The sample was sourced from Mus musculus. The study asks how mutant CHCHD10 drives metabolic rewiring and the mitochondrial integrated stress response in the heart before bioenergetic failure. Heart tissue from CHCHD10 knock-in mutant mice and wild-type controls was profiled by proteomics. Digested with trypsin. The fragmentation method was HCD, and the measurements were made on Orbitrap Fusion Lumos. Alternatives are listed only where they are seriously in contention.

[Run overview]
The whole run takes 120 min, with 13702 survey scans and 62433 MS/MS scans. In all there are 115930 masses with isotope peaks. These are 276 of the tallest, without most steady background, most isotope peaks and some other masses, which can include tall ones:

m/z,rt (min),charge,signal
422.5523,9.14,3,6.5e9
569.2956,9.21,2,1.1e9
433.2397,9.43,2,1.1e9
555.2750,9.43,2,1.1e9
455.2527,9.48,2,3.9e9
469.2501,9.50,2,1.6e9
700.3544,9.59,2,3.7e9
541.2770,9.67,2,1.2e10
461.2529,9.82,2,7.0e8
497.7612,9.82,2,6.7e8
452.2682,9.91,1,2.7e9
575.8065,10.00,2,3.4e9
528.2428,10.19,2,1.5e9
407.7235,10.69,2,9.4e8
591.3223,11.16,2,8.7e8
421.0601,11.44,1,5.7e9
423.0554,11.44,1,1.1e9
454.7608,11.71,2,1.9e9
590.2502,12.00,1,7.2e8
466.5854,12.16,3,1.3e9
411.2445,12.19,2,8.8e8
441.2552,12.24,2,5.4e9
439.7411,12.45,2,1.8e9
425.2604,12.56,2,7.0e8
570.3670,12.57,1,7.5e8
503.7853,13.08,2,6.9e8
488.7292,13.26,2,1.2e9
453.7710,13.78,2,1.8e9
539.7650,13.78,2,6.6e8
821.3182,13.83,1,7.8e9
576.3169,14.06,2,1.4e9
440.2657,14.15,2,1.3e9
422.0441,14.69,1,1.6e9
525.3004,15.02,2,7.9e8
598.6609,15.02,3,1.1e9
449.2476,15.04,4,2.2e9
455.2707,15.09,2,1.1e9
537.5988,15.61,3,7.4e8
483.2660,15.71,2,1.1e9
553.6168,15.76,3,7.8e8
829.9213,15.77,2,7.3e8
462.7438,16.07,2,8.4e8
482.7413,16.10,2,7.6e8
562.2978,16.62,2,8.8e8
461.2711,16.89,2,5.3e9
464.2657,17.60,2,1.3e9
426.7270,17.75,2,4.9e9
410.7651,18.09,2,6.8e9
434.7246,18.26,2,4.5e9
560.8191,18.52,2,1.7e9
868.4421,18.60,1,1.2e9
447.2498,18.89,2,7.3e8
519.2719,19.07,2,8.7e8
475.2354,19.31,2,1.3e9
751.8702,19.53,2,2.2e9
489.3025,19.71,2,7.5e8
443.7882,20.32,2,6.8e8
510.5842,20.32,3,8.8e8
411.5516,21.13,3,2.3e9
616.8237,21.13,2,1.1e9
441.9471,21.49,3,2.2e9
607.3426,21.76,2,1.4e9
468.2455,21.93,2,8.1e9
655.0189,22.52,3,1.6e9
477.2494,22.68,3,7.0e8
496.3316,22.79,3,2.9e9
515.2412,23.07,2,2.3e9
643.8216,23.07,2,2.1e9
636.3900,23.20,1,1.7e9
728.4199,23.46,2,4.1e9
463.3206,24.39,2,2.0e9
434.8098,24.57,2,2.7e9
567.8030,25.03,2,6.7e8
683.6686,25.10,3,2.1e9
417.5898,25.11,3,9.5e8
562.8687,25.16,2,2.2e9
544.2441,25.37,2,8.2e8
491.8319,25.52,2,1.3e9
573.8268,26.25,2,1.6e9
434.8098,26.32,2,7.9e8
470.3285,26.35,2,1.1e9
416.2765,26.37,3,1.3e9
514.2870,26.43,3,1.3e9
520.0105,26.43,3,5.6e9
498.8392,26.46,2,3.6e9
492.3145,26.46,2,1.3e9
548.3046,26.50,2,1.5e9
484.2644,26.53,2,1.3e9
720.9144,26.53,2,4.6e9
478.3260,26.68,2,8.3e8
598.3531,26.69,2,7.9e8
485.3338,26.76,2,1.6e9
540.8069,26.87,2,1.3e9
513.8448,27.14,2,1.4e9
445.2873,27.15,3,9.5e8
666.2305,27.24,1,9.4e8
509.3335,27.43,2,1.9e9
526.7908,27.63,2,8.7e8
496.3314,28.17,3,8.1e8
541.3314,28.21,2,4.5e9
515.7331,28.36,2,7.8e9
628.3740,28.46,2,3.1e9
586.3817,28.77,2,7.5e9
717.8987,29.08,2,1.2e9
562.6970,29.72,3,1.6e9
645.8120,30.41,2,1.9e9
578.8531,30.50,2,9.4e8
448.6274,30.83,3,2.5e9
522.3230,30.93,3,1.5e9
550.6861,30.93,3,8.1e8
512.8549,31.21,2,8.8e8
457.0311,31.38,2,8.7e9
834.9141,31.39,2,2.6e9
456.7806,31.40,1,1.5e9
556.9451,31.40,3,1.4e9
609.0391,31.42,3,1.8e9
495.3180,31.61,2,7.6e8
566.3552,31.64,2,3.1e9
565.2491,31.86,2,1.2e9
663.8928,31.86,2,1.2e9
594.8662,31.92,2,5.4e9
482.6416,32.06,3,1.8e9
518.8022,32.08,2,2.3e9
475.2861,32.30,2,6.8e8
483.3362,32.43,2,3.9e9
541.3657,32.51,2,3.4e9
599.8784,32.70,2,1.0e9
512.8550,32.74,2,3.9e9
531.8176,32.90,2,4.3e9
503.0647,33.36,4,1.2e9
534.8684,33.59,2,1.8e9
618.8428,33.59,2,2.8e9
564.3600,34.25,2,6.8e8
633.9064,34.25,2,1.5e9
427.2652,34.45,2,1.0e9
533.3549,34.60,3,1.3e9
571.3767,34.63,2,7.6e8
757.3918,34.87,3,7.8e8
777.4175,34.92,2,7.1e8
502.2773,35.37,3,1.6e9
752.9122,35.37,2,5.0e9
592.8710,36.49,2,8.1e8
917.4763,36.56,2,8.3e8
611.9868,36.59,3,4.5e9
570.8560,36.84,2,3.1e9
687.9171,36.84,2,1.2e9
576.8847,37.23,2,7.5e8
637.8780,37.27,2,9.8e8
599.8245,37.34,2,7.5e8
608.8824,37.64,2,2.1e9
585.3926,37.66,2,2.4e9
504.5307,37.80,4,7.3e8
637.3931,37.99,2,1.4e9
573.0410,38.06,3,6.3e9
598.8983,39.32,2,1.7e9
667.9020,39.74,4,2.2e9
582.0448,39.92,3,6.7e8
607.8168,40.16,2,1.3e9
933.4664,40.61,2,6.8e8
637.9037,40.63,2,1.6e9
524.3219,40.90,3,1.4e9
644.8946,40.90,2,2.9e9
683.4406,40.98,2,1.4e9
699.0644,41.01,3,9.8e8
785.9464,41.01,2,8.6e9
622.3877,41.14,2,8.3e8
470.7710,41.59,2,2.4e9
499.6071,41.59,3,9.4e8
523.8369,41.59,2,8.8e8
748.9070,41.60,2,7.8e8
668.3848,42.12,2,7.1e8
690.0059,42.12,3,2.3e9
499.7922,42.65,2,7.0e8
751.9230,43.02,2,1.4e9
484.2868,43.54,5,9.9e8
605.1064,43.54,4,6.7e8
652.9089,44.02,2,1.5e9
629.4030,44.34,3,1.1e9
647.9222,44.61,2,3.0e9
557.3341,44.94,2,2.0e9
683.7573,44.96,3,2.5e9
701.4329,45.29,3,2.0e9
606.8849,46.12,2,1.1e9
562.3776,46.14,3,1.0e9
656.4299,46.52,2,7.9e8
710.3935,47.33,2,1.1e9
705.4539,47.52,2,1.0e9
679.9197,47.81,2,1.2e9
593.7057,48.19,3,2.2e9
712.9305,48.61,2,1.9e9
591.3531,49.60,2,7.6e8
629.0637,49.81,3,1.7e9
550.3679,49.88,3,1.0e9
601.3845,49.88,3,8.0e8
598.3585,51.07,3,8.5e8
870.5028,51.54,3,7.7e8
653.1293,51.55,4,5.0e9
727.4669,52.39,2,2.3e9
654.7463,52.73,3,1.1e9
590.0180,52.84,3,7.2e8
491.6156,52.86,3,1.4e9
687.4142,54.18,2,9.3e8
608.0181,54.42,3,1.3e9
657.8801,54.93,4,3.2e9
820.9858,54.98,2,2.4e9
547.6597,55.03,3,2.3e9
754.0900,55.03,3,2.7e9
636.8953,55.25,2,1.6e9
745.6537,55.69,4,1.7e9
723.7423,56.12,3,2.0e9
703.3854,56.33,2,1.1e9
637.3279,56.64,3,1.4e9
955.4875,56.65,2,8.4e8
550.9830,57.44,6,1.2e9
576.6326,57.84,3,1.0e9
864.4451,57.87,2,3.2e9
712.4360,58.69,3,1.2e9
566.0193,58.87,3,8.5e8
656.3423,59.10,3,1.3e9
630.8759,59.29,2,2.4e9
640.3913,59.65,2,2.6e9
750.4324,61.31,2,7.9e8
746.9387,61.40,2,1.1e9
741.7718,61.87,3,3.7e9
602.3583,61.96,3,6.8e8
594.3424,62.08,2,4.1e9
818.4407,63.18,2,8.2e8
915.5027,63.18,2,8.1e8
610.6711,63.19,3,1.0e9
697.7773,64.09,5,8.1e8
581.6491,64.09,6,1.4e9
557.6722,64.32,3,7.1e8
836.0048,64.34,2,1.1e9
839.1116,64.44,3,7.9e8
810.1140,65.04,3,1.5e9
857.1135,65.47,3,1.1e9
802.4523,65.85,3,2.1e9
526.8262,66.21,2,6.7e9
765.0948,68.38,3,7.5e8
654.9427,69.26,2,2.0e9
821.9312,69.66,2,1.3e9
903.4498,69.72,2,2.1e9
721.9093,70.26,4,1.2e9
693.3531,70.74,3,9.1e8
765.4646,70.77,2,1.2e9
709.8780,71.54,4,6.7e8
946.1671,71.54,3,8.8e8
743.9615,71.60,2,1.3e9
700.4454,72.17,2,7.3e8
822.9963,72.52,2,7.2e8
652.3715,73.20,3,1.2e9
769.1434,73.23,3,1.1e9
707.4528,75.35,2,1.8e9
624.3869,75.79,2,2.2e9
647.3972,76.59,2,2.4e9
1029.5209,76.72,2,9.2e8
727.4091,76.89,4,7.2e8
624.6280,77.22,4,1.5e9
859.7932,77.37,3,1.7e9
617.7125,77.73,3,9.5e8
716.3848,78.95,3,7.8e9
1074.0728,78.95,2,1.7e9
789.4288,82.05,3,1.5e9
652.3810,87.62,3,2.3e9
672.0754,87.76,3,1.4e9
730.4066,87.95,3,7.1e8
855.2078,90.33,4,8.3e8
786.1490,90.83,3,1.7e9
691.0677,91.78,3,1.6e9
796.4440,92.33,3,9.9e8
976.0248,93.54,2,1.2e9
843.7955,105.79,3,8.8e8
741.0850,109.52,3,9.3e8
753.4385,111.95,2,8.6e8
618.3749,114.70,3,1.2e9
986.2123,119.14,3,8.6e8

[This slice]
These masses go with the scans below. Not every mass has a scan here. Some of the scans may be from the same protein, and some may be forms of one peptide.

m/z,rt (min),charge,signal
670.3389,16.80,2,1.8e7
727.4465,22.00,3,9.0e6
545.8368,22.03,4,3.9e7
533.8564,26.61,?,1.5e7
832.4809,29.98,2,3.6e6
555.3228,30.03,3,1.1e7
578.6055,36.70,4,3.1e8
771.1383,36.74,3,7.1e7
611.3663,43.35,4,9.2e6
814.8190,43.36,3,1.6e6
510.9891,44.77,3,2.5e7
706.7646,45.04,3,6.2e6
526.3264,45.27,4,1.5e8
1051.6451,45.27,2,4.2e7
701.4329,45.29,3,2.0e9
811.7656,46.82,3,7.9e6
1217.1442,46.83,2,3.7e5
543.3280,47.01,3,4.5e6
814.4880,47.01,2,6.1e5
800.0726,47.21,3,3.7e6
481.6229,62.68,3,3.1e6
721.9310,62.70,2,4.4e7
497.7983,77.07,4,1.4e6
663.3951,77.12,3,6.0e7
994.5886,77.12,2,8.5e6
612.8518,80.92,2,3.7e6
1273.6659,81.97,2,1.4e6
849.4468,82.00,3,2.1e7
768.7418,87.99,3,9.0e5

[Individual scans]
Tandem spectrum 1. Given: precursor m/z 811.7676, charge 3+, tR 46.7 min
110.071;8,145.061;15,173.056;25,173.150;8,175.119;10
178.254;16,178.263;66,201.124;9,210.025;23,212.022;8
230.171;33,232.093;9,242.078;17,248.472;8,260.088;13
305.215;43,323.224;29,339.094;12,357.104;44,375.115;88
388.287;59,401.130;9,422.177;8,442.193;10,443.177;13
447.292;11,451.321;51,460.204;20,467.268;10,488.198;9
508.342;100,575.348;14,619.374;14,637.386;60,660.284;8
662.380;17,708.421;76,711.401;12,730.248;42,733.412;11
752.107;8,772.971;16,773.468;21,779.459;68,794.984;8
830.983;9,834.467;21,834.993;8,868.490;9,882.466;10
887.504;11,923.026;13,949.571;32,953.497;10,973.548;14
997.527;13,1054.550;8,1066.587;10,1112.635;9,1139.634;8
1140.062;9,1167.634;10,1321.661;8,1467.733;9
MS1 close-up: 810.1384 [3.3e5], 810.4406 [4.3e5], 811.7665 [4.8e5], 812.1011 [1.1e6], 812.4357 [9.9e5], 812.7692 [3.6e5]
Rank 1: DGSDITANDK[TMTpro]YGLAAEGK[TMTpro] - 99%
Source protein: Myosin-binding protein C, cardiac-type (Mybpc3, O70468)
Ion assignments: {"451.321": "y1", "508.342": "y2", "637.386": "y3", "708.421": "y4", "779.459": "y5", "949.571": "y7", "1112.635": "y8", "772.971": "y9++", "887.504": "y11++", "923.026": "y12++", "973.548": "y13++", "173.056": "b2", "260.088": "b3", "375.115": "b4", "488.198": "b5", "660.284": "b7", "1321.661": "b10", "619.374": "y3-H2O", "242.078": "b3-H2O", "357.104": "b4-H2O", "145.061": "a2", "232.093": "a3", "460.204": "a5", "662.380": "NDK[TMTpro] internal", "711.401": "DK[TMTpro]Y internal", "305.215": "whole tag", "773.468": "y9++ isotope"}

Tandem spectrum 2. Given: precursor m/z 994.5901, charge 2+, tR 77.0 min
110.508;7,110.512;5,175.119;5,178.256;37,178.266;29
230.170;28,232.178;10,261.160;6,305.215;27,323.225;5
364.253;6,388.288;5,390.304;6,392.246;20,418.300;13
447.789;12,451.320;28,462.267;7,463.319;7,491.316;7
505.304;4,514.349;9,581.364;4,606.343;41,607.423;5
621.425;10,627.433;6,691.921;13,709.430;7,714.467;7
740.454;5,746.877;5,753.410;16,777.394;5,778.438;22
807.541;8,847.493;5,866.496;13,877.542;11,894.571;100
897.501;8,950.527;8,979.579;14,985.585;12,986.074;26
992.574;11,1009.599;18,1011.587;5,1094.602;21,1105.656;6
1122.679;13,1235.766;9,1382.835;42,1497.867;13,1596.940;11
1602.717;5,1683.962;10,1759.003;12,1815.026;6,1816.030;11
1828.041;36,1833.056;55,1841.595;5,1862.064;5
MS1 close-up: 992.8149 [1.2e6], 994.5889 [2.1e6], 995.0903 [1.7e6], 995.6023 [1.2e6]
Rank 1: [TMTpro]-SVDFLLDSSLRK[TMTpro] - 99%
Source protein: Mitochondrial fission process protein 1 (Mtfp1, Q9CRB8)
Ion assignments: {"451.320": "y1", "607.423": "y2", "807.541": "y4", "894.571": "y5", "1009.599": "y6", "505.304": "y6++", "1122.679": "y7", "1235.766": "y8", "1382.835": "y9", "691.921": "y9++", "1497.867": "y10", "1596.940": "y11", "392.246": "b1", "491.316": "b2", "606.343": "b3", "753.410": "b4", "866.496": "b5", "979.579": "b6", "1094.602": "b7", "877.542": "y5-NH3", "992.574": "y6-NH3", "1105.656": "y7-NH3", "364.253": "a1", "463.319": "a2", "985.585": "prec-H2O++", "986.074": "prec-NH3++", "261.160": "FL internal", "305.215": "whole tag"}

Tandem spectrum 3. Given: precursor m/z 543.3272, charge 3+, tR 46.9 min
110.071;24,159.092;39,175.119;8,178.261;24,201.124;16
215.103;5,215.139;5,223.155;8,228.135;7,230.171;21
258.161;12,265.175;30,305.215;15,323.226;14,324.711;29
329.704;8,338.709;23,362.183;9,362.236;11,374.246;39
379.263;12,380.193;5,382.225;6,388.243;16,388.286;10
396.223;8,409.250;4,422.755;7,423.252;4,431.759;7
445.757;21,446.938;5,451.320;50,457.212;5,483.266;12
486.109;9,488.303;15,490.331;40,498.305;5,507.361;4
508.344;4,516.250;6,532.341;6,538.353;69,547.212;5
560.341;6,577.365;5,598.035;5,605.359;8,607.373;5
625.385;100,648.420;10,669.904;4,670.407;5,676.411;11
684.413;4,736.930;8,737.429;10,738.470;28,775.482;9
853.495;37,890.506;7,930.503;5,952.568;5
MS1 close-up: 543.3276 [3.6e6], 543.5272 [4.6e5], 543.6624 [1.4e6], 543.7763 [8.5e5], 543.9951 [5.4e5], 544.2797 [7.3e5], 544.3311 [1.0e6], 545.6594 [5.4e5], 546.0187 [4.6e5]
Rank 1: GK[TMTpro]WVDLSSK[TMTpro] - 99%
Source protein: Myosin-binding protein C, cardiac-type (Mybpc3, O70468)
Ion assignments: {"451.320": "y1", "538.353": "y2", "625.385": "y3", "738.470": "y4", "853.495": "y5", "952.568": "y6", "490.331": "b2", "676.411": "b3", "338.709": "b3++", "775.482": "b4", "388.243": "b4++", "890.506": "b5", "445.757": "b5++", "607.373": "y3-H2O", "329.704": "b3-H2O++", "648.420": "a3", "201.124": "LS internal", "215.103": "VD internal", "159.092": "imm. W", "305.215": "whole tag"}

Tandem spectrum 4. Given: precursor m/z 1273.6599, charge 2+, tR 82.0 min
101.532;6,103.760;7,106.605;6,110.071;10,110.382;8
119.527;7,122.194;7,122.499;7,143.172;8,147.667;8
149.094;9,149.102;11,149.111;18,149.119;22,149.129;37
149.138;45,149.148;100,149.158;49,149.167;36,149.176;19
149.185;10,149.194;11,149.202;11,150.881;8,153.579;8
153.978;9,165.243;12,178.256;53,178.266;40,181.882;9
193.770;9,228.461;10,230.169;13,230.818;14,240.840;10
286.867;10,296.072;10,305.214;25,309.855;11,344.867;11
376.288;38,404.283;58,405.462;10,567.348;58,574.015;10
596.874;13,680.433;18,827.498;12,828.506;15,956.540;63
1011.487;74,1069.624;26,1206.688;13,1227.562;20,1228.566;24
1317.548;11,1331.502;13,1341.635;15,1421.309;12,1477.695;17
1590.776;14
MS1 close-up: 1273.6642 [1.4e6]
Rank 1: [TMTpro]-VYLFELHITDAQTTSAGGYR - 90%
Source protein: Myosin-binding protein C, cardiac-type (Mybpc3, O70468)
Ion assignments: {"1011.487": "y10", "1227.562": "y12", "1477.695": "y14", "1590.776": "y15", "404.283": "b1", "567.348": "b2", "680.433": "b3", "827.498": "b4", "956.540": "b5", "1069.624": "b6", "1206.688": "b7", "376.288": "a1", "110.071": "imm. H", "305.214": "whole tag", "1228.566": "y12 isotope"}

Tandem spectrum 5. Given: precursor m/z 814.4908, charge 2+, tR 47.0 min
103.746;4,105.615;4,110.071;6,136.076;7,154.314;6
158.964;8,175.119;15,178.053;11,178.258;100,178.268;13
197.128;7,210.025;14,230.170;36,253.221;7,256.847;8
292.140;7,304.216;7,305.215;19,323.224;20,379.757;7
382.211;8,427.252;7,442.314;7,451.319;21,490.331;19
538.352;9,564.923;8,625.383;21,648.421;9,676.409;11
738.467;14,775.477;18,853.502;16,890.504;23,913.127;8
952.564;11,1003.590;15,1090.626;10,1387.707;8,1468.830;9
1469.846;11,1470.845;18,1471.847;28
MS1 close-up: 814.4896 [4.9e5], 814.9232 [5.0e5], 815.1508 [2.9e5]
Same neutral mass as scan 3, at another charge and at about the same time. The peaks in common include scan 3's b4, b5, y1, y2, y3, y4, y5 and y6.
Rank 1: GK[TMTpro]WVDLSSK[TMTpro] - 99%
Source protein: Myosin-binding protein C, cardiac-type (Mybpc3, O70468)
Ion assignments: {"451.319": "y1", "538.352": "y2", "625.383": "y3", "738.467": "y4", "853.502": "y5", "427.252": "y5++", "952.564": "y6", "490.331": "b2", "676.409": "b3", "775.477": "b4", "890.504": "b5", "1003.590": "b6", "1090.626": "b7", "648.421": "a3", "305.215": "whole tag"}

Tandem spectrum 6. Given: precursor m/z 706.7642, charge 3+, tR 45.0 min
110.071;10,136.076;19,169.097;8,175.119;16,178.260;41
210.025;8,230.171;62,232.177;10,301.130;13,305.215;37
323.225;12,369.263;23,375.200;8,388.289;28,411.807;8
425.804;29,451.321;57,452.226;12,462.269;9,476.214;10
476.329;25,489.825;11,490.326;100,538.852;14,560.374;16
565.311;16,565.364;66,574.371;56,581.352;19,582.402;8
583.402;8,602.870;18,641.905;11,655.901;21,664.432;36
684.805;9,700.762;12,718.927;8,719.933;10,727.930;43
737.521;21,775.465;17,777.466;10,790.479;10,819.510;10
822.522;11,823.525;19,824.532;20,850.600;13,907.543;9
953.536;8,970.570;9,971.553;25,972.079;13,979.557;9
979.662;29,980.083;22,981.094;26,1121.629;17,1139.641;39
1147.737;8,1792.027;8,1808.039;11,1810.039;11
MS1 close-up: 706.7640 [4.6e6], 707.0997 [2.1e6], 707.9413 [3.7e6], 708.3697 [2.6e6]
Rank 1: not identified

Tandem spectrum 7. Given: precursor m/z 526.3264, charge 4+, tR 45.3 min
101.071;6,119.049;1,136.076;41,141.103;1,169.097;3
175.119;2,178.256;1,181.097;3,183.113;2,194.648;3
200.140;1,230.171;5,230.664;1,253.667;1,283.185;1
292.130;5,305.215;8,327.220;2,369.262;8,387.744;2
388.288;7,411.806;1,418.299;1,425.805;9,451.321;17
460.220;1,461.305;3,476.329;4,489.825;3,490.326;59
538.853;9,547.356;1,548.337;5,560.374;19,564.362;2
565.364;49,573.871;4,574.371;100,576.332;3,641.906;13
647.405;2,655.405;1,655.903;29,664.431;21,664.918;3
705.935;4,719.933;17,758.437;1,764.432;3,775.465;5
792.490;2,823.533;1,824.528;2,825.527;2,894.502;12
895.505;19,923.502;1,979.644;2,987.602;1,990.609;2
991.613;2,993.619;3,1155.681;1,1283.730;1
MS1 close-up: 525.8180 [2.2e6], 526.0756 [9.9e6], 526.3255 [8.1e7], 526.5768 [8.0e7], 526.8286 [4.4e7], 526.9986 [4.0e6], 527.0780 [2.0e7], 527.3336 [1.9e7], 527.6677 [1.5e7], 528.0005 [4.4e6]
Rank 1: [TMTpro]-K[TMTpro]LEPAYQVNK[TMTpro] - 99%
Source protein: Myosin-binding protein C, cardiac-type (Mybpc3, O70468)
Ion assignments: {"451.321": "y1", "565.364": "y2", "283.185": "y2++", "664.431": "y3", "792.490": "y4", "369.262": "b1++", "425.805": "b2++", "979.644": "b3", "490.326": "b3++", "538.853": "b4++", "574.371": "b5++", "655.903": "b6++", "719.933": "b7++", "547.356": "y2-H2O", "548.337": "y2-NH3", "647.405": "y3-NH3", "775.465": "y4-NH3", "141.103": "PA-CO internal", "169.097": "PA internal", "292.130": "YQ internal", "460.220": "PAYQ internal", "101.071": "imm. Q", "136.076": "imm. Y", "305.215": "whole tag"}

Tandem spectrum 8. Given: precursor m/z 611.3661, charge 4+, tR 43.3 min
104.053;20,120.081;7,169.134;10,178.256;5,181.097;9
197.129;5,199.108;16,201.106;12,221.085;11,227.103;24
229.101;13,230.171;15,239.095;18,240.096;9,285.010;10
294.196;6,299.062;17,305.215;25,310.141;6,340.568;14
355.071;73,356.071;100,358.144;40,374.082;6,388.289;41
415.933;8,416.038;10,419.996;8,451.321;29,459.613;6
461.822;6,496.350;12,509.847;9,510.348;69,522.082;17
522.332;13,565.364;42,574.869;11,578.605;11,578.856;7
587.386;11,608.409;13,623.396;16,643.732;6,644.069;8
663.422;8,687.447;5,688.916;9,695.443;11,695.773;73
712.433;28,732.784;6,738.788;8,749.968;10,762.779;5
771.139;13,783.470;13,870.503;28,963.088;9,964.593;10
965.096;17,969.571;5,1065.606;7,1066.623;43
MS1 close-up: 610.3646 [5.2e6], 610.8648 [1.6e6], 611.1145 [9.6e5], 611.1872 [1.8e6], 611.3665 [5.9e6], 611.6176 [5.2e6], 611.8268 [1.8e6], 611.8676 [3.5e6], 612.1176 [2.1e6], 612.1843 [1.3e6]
Rank 1: MPEPGK[TMTpro]K[TMTpro]PVSAFNK[TMTpro] - 99%
Source protein: Myosin-binding protein C, cardiac-type (Mybpc3, O70468)
Ion assignments: {"451.321": "y1", "565.364": "y2", "712.433": "y3", "783.470": "y4", "870.503": "y5", "969.571": "y6", "1066.623": "y7", "749.968": "y8++", "663.422": "y10+++", "695.773": "y11+++", "522.082": "y11++++", "738.788": "y12+++", "771.139": "y13+++", "578.605": "y13++++", "229.101": "b2", "358.144": "b3", "688.916": "b7++", "459.613": "b7+++", "201.106": "a2", "587.386": "PGK[TMTpro] internal", "104.053": "imm. M", "120.081": "imm. F", "305.215": "whole tag", "522.332": "y11++++ isotope", "578.856": "y13++++ isotope"}

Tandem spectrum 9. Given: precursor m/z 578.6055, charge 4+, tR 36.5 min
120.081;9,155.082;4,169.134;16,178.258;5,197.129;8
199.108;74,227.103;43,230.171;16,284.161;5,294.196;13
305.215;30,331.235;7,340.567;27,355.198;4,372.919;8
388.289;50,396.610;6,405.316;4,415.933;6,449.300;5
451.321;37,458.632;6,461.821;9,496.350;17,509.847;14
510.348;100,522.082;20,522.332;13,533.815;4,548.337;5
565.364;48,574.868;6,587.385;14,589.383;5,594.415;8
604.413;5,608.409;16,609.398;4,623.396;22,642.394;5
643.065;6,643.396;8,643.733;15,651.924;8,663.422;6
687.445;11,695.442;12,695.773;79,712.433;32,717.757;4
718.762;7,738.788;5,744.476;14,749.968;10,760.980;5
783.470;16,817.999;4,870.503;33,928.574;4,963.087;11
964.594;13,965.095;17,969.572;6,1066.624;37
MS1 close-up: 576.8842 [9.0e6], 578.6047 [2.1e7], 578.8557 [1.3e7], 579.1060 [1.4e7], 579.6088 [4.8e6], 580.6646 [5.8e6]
Relative to scan 8, the neutral mass is about 131.04 Da lighter. Recurring here: that scan's y5, y6, y7, y8++, y10+++, y11+++, y11++++ and y12+++. Shifted by that mass, divided by the ion's charge: scan 8's b3 to 227.103 (b2 here), b7++ to 623.396 (b6++ here), b7+++ to 415.933 (b6+++ here).
Rank 1: PEPGK[TMTpro]K[TMTpro]PVSAFNK[TMTpro] - 99%
Source protein: Myosin-binding protein C, cardiac-type (Mybpc3, O70468)
Ion assignments: {"451.321": "y1", "565.364": "y2", "712.433": "y3", "783.470": "y4", "870.503": "y5", "969.572": "y6", "1066.624": "y7", "533.815": "y7++", "749.968": "y8++", "663.422": "y10+++", "695.773": "y11+++", "522.082": "y11++++", "738.788": "y12+++", "227.103": "b2", "623.396": "b6++", "415.933": "b6+++", "548.337": "y2-NH3", "199.108": "a2", "155.082": "PG internal", "169.134": "PV-CO internal", "197.129": "PV internal", "284.161": "PVS internal", "355.198": "PVSA internal", "587.385": "PGK[TMTpro] internal", "120.081": "imm. F", "305.215": "whole tag", "522.332": "y11++++ isotope"}

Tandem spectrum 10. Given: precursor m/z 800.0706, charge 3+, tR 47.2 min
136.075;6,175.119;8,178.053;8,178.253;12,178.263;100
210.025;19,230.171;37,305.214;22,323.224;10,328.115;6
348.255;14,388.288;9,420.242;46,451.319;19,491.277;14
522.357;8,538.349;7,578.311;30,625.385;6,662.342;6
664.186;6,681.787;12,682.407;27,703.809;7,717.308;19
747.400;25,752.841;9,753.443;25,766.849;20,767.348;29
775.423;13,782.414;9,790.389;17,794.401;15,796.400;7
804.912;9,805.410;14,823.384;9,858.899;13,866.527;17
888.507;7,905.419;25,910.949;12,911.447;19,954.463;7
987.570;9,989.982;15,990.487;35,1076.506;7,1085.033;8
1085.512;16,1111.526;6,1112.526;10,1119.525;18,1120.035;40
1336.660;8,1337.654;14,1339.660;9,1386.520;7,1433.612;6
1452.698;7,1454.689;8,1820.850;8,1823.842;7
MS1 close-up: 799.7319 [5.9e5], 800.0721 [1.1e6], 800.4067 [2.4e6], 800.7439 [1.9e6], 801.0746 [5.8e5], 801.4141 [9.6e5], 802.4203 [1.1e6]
Rank 1: no confident match

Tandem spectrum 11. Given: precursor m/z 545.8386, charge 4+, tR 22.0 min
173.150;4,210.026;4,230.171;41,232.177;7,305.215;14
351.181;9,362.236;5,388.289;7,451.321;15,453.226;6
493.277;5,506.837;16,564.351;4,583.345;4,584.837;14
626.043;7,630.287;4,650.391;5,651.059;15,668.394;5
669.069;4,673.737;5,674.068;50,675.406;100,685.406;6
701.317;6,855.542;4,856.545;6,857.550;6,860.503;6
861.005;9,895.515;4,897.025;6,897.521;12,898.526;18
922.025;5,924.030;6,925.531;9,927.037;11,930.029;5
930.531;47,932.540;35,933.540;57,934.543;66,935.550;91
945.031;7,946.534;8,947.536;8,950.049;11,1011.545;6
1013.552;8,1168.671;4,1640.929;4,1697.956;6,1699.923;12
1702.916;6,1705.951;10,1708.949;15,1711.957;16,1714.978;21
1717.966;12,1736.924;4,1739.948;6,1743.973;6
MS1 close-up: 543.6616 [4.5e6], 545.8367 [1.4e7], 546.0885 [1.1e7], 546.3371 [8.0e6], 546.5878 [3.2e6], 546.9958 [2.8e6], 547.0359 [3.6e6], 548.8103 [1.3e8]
Rank 1: [TMTpro]-GMK[TMTpro]QDEK[TMTpro]K[TMTpro] - 90%
Source protein: Myosin-binding protein C, cardiac-type (Mybpc3, O70468)
Ion assignments: {"451.321": "y1", "506.837": "y3++", "564.351": "y4++", "362.236": "b1", "493.277": "b2", "1168.671": "b5", "584.837": "b5++", "305.215": "whole tag"}

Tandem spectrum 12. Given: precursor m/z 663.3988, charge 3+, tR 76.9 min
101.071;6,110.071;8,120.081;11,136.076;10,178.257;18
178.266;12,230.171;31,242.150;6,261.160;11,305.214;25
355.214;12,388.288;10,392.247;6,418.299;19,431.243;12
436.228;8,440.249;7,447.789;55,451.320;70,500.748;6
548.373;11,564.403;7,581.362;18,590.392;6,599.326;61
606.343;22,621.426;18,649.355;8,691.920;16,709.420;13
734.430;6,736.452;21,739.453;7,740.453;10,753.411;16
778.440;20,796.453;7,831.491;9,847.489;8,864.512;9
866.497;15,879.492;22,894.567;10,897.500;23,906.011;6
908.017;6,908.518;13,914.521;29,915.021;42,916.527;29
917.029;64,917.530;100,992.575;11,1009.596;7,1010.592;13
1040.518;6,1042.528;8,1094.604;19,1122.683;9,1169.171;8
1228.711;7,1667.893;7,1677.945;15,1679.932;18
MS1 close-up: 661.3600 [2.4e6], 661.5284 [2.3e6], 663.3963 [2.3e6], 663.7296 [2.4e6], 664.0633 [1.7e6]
Same neutral mass as scan 2, at another charge and at about the same time. Recurring here: that scan's b4, b5, b7, y1, y5, y6, y7 and y9++.
Rank 1: [TMTpro]-SVDFLLDSSLRK[TMTpro] - 95%
Source protein: Mitochondrial fission process protein 1 (Mtfp1, Q9CRB8)
Ion assignments: {"451.320": "y1", "894.567": "y5", "447.789": "y5++", "1009.596": "y6", "1122.683": "y7", "691.920": "y9++", "392.247": "b1", "606.343": "b3", "753.411": "b4", "866.497": "b5", "1094.604": "b7", "590.392": "y2-NH3", "992.575": "y6-NH3", "120.081": "imm. F", "305.214": "whole tag"}
Probable co-eluting peptide: [TMTpro]-LYQSTLLQDGLK[TMTpro], 3+, precursor 663.06. Ions: y2 564.403, b2 581.362, y3 621.426, b3 709.420, y4 736.452, b4 796.453, y5 864.512, b5 897.500

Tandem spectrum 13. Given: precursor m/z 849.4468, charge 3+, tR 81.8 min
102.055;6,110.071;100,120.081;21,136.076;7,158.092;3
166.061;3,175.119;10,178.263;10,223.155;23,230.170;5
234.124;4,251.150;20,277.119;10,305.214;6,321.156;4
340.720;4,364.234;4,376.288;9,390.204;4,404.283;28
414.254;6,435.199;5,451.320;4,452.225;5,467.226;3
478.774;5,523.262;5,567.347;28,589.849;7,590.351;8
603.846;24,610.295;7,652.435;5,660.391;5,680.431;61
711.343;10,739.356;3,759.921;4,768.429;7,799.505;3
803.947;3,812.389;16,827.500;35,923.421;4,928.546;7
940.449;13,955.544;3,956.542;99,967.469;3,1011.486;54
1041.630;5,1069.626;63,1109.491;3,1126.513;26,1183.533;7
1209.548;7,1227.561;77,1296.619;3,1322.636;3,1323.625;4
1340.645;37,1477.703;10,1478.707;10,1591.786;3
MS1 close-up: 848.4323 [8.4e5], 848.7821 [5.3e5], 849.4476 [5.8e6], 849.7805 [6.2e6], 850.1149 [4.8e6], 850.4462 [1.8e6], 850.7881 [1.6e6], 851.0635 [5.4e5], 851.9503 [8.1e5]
Same neutral mass as scan 4, at another charge and at about the same time. Recurring here: scan 4's b2, b3, b4, b5, b6, y10, y12 and y14.
Rank 1: [TMTpro]-VYLFELHITDAQTTSAGGYR - 99%
Source protein: Myosin-binding protein C, cardiac-type (Mybpc3, O70468)
Ion assignments: {"175.119": "y1", "452.225": "y4", "523.262": "y5", "610.295": "y6", "711.343": "y7", "812.389": "y8", "940.449": "y9", "1011.486": "y10", "1126.513": "y11", "1227.561": "y12", "1340.645": "y13", "1477.703": "y14", "739.356": "y14++", "404.283": "b1", "567.347": "b2", "680.431": "b3", "827.500": "b4", "956.542": "b5", "1069.626": "b6", "603.846": "b7++", "660.391": "b8++", "768.429": "b10++", "803.947": "b11++", "158.092": "y1-NH3", "321.156": "y2-NH3", "435.199": "y4-NH3", "923.421": "y9-NH3", "1109.491": "y11-NH3", "1209.548": "y12-H2O", "1322.636": "y13-H2O", "1323.625": "y13-NH3", "376.288": "a1", "652.435": "a3", "799.505": "a4", "928.546": "a5", "1041.630": "a6", "223.155": "LH-CO internal", "251.150": "LH internal", "277.119": "FE internal", "364.234": "LHI internal", "390.204": "LFE internal", "467.226": "HITD internal", "102.055": "imm. E", "110.071": "imm. H", "120.081": "imm. F", "136.076": "imm. Y", "305.214": "whole tag", "1478.707": "y14 isotope"}

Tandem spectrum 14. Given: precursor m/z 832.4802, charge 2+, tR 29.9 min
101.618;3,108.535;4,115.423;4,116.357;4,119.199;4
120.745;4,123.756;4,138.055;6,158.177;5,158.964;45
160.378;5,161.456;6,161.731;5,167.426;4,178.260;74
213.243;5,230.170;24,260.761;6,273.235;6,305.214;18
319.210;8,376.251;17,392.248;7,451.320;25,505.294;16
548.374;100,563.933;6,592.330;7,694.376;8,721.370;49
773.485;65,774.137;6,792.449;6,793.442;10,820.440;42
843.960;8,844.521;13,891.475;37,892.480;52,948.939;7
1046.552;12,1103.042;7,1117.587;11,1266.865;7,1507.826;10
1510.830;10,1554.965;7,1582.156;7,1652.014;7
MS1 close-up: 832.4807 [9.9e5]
Rank 1: [TMTpro]-AESEVAPGAPK[TMTpro] - 99%
Source protein: a variant or close relative of Myosin-binding protein C, cardiac-type (Mybpc3, O70468)
Ion assignments: {"451.320": "y1", "548.374": "y2", "773.485": "y5", "844.521": "y6", "376.251": "b1", "505.294": "b2", "592.330": "b3", "721.370": "b4", "820.440": "b5", "891.475": "b6", "305.214": "whole tag"}

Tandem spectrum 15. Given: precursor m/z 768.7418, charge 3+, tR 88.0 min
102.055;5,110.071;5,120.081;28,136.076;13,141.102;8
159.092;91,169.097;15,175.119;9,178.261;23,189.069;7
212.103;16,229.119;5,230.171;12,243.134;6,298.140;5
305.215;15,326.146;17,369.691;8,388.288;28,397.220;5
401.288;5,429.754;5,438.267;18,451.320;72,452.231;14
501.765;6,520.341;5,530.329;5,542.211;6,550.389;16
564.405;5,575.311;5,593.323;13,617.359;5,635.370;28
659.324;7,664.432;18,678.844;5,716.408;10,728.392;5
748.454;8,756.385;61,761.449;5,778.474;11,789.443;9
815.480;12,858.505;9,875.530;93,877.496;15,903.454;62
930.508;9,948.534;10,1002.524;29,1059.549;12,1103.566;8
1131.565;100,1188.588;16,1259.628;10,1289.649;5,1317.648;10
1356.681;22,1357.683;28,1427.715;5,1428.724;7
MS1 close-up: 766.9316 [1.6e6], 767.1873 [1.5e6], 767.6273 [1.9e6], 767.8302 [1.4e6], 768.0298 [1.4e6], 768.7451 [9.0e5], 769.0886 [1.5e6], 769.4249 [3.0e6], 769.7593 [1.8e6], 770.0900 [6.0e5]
Rank 1: DSK[TMTpro]LEAPAEEDVWEILR - 99%
Source protein: Myosin-binding protein C, cardiac-type (Mybpc3, O70468)
Ion assignments: {"175.119": "y1", "401.288": "y3", "530.329": "y4", "716.408": "y5", "815.480": "y6", "930.508": "y7", "1059.549": "y8", "1188.588": "y9", "1259.628": "y10", "1356.681": "y11", "678.844": "y11++", "1427.715": "y12", "635.370": "b3", "748.454": "b4", "877.496": "b5", "948.534": "b6", "617.359": "b3-H2O", "1357.683": "b10-NH3", "298.140": "EAP internal", "542.211": "PAEED internal", "102.055": "imm. E", "159.092": "imm. W", "305.215": "whole tag", "1428.724": "y12 isotope"}

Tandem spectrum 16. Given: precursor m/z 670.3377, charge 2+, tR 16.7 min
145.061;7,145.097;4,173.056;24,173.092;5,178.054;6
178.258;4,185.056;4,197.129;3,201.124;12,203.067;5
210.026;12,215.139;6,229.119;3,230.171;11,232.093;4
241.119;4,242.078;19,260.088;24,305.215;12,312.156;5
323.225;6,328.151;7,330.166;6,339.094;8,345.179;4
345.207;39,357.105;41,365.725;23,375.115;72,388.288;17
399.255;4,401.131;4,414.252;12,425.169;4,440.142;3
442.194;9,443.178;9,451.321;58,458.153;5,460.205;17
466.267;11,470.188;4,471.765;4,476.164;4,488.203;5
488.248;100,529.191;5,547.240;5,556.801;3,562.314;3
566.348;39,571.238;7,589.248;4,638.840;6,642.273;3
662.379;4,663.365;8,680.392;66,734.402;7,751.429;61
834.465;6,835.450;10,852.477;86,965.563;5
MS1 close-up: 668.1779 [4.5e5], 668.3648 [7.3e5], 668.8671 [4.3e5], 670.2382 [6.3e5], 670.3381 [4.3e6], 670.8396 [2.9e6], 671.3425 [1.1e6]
Relative to scan 1, the neutral mass is about 1093.62 Da lighter. The peaks in common include that scan's b2, b3, b4, b5 and y1.
Rank 1: DGSDITANDK[TMTpro] - 99%
Source protein: Myosin-binding protein C, cardiac-type (Mybpc3, O70468)
Ion assignments: {"451.321": "y1", "566.348": "y2", "680.392": "y3", "751.429": "y4", "852.477": "y5", "965.563": "y6", "173.056": "b2", "260.088": "b3", "375.115": "b4", "488.203": "b5", "589.248": "b6", "662.379": "y3-H2O", "663.365": "y3-NH3", "734.402": "y4-NH3", "834.465": "y5-H2O", "835.450": "y5-NH3", "242.078": "b3-H2O", "357.105": "b4-H2O", "470.188": "b5-H2O", "571.238": "b6-H2O", "642.273": "b7-H2O", "145.061": "a2", "232.093": "a3", "460.205": "a5", "145.097": "TA-CO internal", "173.092": "TA internal", "185.056": "SD-H2O internal", "197.129": "IT-H2O internal", "201.124": "DI-CO internal", "203.067": "SD internal", "215.139": "IT internal", "229.119": "DI internal", "312.156": "DIT-H2O internal", "330.166": "DIT internal", "305.215": "whole tag"}

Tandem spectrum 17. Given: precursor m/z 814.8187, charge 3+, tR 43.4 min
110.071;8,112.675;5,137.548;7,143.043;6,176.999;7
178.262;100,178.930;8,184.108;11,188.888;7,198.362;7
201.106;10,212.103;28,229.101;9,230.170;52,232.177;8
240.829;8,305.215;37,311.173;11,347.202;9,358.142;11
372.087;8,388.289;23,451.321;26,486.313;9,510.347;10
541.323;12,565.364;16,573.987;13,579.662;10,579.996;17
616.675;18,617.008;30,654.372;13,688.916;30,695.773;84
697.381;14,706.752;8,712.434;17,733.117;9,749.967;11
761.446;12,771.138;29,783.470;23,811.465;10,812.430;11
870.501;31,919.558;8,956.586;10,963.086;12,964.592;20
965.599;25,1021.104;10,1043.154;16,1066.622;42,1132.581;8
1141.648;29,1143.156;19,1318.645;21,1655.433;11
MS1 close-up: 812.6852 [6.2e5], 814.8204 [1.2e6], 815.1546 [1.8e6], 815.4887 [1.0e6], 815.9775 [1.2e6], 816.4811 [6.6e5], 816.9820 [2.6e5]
Same neutral mass as scan 8, at another charge and at about the same time. Shared peaks include scan 8's y2, y3, y4, y5, y7, y8++, y11+++ and y13+++.
Rank 1: MPEPGK[TMTpro]K[TMTpro]PVSAFNK[TMTpro] - 99%
Source protein: Myosin-binding protein C, cardiac-type (Mybpc3, O70468)
Ion assignments: {"451.321": "y1", "565.364": "y2", "712.434": "y3", "783.470": "y4", "870.501": "y5", "1066.622": "y7", "749.967": "y8++", "1043.154": "y11++", "695.773": "y11+++", "771.138": "y13+++", "229.101": "b2", "358.142": "b3", "688.916": "b7++", "201.106": "a2", "305.215": "whole tag"}

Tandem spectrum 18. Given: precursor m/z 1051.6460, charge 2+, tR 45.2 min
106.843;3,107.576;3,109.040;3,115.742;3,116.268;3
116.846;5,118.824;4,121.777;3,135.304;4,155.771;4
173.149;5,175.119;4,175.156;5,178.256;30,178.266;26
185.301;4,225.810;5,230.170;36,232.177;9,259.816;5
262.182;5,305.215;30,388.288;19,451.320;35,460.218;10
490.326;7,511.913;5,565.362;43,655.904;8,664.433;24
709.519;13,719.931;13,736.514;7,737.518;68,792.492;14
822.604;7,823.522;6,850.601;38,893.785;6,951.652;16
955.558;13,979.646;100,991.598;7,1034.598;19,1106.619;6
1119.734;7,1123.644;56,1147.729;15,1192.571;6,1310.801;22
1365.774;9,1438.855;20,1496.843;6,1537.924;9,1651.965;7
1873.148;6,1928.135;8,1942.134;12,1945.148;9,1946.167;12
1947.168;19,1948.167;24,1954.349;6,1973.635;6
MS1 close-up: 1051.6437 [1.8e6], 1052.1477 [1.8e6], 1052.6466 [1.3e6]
The same neutral mass as scan 7, in a different charge state and at about the same time. Shared peaks include that scan's b3, b6++, b7++, y1, y2, y3 and y4.
Rank 1: [TMTpro]-K[TMTpro]LEPAYQVNK[TMTpro] - 99%
Source protein: Myosin-binding protein C, cardiac-type (Mybpc3, O70468)
Ion assignments: {"451.320": "y1", "565.362": "y2", "664.433": "y3", "792.492": "y4", "955.558": "y5", "1123.644": "y7", "1365.774": "y9", "737.518": "b1", "850.601": "b2", "979.646": "b3", "1147.729": "b5", "1310.801": "b6", "655.904": "b6++", "1438.855": "b7", "719.931": "b7++", "1537.924": "b8", "1651.965": "b9", "1106.619": "y7-NH3", "709.519": "a1", "822.604": "a2", "951.652": "a3", "1119.734": "a5", "460.218": "PAYQ internal", "305.215": "whole tag"}

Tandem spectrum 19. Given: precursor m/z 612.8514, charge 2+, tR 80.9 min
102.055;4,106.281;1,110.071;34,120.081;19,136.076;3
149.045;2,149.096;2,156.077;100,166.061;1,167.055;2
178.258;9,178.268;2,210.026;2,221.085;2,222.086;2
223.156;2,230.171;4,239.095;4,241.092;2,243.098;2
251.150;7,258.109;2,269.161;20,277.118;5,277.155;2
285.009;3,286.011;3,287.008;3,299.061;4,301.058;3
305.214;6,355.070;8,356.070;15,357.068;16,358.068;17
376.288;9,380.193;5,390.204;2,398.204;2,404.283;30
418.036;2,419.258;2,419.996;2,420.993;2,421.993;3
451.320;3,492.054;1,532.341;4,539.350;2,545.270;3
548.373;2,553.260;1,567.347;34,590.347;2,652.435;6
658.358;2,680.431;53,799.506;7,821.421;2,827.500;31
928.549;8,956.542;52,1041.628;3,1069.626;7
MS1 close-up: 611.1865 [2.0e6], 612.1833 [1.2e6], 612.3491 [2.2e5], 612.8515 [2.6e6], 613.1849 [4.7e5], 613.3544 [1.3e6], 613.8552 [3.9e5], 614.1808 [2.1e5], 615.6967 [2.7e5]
Compared with scan 4, this peptide measures about 1321.62 Da lighter. Recurring here: scan 4's b1, b2, b3, b4, b5 and b6. Moved by the same mass: that scan's y14 to 156.077 (y1 here), y15 to 269.161 (y2 here).
Rank 1: [TMTpro]-VYLFELH - 99%
Source protein: Myosin-binding protein C, cardiac-type (Mybpc3, O70468)
Ion assignments: {"156.077": "y1", "269.161": "y2", "398.204": "y3", "545.270": "y4", "658.358": "y5", "821.421": "y6", "404.283": "b1", "567.347": "b2", "680.431": "b3", "827.500": "b4", "956.542": "b5", "1069.626": "b6", "251.150": "y2-H2O", "380.193": "y3-H2O", "376.288": "a1", "539.350": "a2", "652.435": "a3", "799.506": "a4", "928.549": "a5", "1041.628": "a6", "277.118": "FE internal", "277.155": "YL internal", "390.204": "LFE internal", "102.055": "imm. E", "110.071": "imm. H", "120.081": "imm. F", "136.076": "imm. Y", "305.214": "whole tag"}

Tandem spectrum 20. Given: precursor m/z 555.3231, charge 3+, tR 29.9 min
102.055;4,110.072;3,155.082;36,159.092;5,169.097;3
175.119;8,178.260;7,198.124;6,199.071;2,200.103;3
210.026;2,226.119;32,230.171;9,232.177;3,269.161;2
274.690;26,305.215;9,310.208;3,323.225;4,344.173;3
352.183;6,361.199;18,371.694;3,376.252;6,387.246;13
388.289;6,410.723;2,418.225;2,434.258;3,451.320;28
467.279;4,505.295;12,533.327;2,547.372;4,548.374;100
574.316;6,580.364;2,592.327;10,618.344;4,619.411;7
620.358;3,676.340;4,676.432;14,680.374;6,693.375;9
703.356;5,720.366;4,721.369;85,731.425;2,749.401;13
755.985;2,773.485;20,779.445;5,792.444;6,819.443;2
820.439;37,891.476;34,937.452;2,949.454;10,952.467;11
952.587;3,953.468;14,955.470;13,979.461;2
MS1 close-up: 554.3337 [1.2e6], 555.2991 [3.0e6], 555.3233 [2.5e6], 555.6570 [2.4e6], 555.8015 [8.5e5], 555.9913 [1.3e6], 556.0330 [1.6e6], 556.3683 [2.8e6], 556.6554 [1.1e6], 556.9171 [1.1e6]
Same neutral mass as scan 14, in a different charge state and at about the same time. Recurring here: scan 14's b2, b3, b4, b5, b6, y1, y2 and y5.
Rank 1: [TMTpro]-AESEVAPGAPK[TMTpro] - 99%
Source protein: a variant or close relative of Myosin-binding protein C, cardiac-type (Mybpc3, O70468)
Ion assignments: {"451.320": "y1", "548.374": "y2", "274.690": "y2++", "619.411": "y3", "310.208": "y3++", "676.432": "y4", "773.485": "y5", "387.246": "y5++", "376.252": "b1", "505.295": "b2", "592.327": "b3", "721.369": "b4", "820.439": "b5", "891.476": "b6", "574.316": "b3-H2O", "703.356": "b4-H2O", "693.375": "a4", "792.444": "a5", "155.082": "PG internal", "169.097": "AP internal", "226.119": "APG internal", "102.055": "imm. E", "305.215": "whole tag"}

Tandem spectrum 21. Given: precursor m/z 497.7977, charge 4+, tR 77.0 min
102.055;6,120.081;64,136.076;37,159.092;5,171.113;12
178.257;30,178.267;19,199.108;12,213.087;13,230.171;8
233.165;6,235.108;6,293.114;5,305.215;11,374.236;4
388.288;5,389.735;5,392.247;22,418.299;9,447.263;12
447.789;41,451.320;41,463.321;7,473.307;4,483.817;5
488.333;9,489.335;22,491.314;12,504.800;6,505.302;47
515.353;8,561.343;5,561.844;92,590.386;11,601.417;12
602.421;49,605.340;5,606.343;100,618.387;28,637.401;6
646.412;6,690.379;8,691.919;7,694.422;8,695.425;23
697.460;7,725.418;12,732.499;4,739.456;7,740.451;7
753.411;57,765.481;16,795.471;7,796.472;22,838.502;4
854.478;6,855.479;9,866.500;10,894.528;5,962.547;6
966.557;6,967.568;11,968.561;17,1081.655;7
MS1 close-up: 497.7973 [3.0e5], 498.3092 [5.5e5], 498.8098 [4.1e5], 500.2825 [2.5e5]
Same neutral mass as scan 2, in a different charge state and at about the same time. Recurring here: scan 2's b1, b2, b3, b4, b5, y1, y6++ and y9++.
Rank 1: [TMTpro]-SVDFLLDSSLRK[TMTpro] - 99%
Source protein: Mitochondrial fission process protein 1 (Mtfp1, Q9CRB8)
Ion assignments: {"451.320": "y1", "447.789": "y5++", "505.302": "y6++", "561.844": "y7++", "618.387": "y8++", "691.919": "y9++", "392.247": "b1", "491.314": "b2", "606.343": "b3", "753.411": "b4", "866.500": "b5", "473.307": "b2-H2O", "463.321": "a2", "725.418": "a4", "838.502": "a5", "120.081": "imm. F", "305.215": "whole tag"}

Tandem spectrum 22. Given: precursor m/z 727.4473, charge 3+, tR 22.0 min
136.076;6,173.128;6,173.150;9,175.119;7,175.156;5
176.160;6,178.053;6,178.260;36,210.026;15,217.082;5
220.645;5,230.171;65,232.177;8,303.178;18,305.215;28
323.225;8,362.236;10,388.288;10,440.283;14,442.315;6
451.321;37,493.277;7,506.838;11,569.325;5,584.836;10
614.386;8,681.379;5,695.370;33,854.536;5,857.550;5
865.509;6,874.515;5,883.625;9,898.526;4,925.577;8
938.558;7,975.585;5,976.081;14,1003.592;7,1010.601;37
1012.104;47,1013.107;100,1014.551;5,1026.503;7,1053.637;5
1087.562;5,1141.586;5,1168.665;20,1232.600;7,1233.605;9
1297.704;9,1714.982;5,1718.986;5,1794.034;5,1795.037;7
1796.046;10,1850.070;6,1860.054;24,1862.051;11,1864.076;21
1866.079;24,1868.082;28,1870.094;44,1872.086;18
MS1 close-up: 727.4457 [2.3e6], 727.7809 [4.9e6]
The same neutral mass as scan 11, in a different charge state and at about the same time. Recurring here: scan 11's b1, b2, b5, b5++, y1 and y3++.
Rank 1: [TMTpro]-GMK[TMTpro]QDEK[TMTpro]K[TMTpro] - 90%
Source protein: Myosin-binding protein C, cardiac-type (Mybpc3, O70468)
Ion assignments: {"451.321": "y1", "883.625": "y2", "442.315": "y2++", "506.838": "y3++", "362.236": "b1", "493.277": "b2", "925.577": "b3", "1053.637": "b4", "1168.665": "b5", "584.836": "b5++", "1297.704": "b6", "865.509": "b7++", "305.215": "whole tag"}

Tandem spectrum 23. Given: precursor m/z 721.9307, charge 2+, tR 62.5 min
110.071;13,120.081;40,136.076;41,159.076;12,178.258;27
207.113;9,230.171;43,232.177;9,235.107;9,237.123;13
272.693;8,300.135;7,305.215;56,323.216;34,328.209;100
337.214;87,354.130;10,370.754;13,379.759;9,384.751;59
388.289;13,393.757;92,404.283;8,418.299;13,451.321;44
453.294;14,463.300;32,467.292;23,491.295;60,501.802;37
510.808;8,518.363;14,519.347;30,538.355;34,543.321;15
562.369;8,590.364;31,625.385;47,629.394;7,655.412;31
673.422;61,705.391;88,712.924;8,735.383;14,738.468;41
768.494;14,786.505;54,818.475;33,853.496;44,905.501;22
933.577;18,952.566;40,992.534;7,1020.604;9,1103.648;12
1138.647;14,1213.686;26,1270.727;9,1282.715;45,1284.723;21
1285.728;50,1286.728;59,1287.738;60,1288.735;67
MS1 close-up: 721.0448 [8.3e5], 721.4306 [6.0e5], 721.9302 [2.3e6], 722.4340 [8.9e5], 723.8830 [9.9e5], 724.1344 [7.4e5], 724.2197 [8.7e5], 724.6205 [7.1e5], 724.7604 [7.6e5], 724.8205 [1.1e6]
Against scan 3, the neutral mass is about 185.11 Da lighter. Recurring here: scan 3's y1, y2, y3, y4, y5 and y6. Moved by the same mass: that scan's b3 to 491.295 (b1 here), b4 to 590.364 (b2 here), b5 to 705.391 (b3 here).
Rank 1: [TMTpro]-WVDLSSK[TMTpro] - 99%
Source protein: Myosin-binding protein C, cardiac-type (Mybpc3, O70468)
Ion assignments: {"451.321": "y1", "538.355": "y2", "625.385": "y3", "738.468": "y4", "853.496": "y5", "952.566": "y6", "491.295": "b1", "590.364": "b2", "705.391": "b3", "818.475": "b4", "905.501": "b5", "992.534": "b6", "463.300": "a1", "562.369": "a2", "712.924": "prec-H2O++", "305.215": "whole tag"}

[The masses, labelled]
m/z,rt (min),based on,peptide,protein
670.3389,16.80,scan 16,DGSDITANDK[TMTpro],Mybpc3
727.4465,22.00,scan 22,[TMTpro]-GMK[TMTpro]QDEK[TMTpro]K[TMTpro],Mybpc3
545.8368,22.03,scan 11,[TMTpro]-GMK[TMTpro]QDEK[TMTpro]K[TMTpro],Mybpc3
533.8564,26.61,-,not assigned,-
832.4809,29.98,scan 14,[TMTpro]-AESEVAPGAPK[TMTpro],a variant or close relative of Mybpc3
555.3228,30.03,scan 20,[TMTpro]-AESEVAPGAPK[TMTpro],a variant or close relative of Mybpc3
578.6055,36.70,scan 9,PEPGK[TMTpro]K[TMTpro]PVSAFNK[TMTpro],Mybpc3
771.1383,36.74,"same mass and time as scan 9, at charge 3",PEPGK[TMTpro]K[TMTpro]PVSAFNK[TMTpro],Mybpc3
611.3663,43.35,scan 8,MPEPGK[TMTpro]K[TMTpro]PVSAFNK[TMTpro],Mybpc3
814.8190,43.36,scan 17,MPEPGK[TMTpro]K[TMTpro]PVSAFNK[TMTpro],Mybpc3
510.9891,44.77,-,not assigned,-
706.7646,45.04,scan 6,not assigned,-
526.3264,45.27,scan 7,[TMTpro]-K[TMTpro]LEPAYQVNK[TMTpro],Mybpc3
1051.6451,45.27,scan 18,[TMTpro]-K[TMTpro]LEPAYQVNK[TMTpro],Mybpc3
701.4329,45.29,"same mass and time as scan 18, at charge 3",[TMTpro]-K[TMTpro]LEPAYQVNK[TMTpro],Mybpc3
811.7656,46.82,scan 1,DGSDITANDK[TMTpro]YGLAAEGK[TMTpro],Mybpc3
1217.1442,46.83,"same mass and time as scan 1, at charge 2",DGSDITANDK[TMTpro]YGLAAEGK[TMTpro],Mybpc3
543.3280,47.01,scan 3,GK[TMTpro]WVDLSSK[TMTpro],Mybpc3
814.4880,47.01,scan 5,GK[TMTpro]WVDLSSK[TMTpro],Mybpc3
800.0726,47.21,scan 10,not assigned,-
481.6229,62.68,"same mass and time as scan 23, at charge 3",[TMTpro]-WVDLSSK[TMTpro],Mybpc3
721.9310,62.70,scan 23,[TMTpro]-WVDLSSK[TMTpro],Mybpc3
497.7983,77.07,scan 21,[TMTpro]-SVDFLLDSSLRK[TMTpro],Mtfp1
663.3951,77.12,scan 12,[TMTpro]-SVDFLLDSSLRK[TMTpro],Mtfp1
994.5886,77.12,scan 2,[TMTpro]-SVDFLLDSSLRK[TMTpro],Mtfp1
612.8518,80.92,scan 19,[TMTpro]-VYLFELH,Mybpc3
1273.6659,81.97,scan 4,[TMTpro]-VYLFELHITDAQTTSAGGYR,Mybpc3
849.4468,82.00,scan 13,[TMTpro]-VYLFELHITDAQTTSAGGYR,Mybpc3
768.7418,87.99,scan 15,DSK[TMTpro]LEAPAEEDVWEILR,Mybpc3

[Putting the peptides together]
- Scans 1, 3, 4, 5, 7, 8, 9, 11, 13, 14, 15, 16, 17, 18, 19, 20, 22 and 23: 12 peptides of Myosin-binding protein C, cardiac-type (Mybpc3, O70468) or of its close relatives.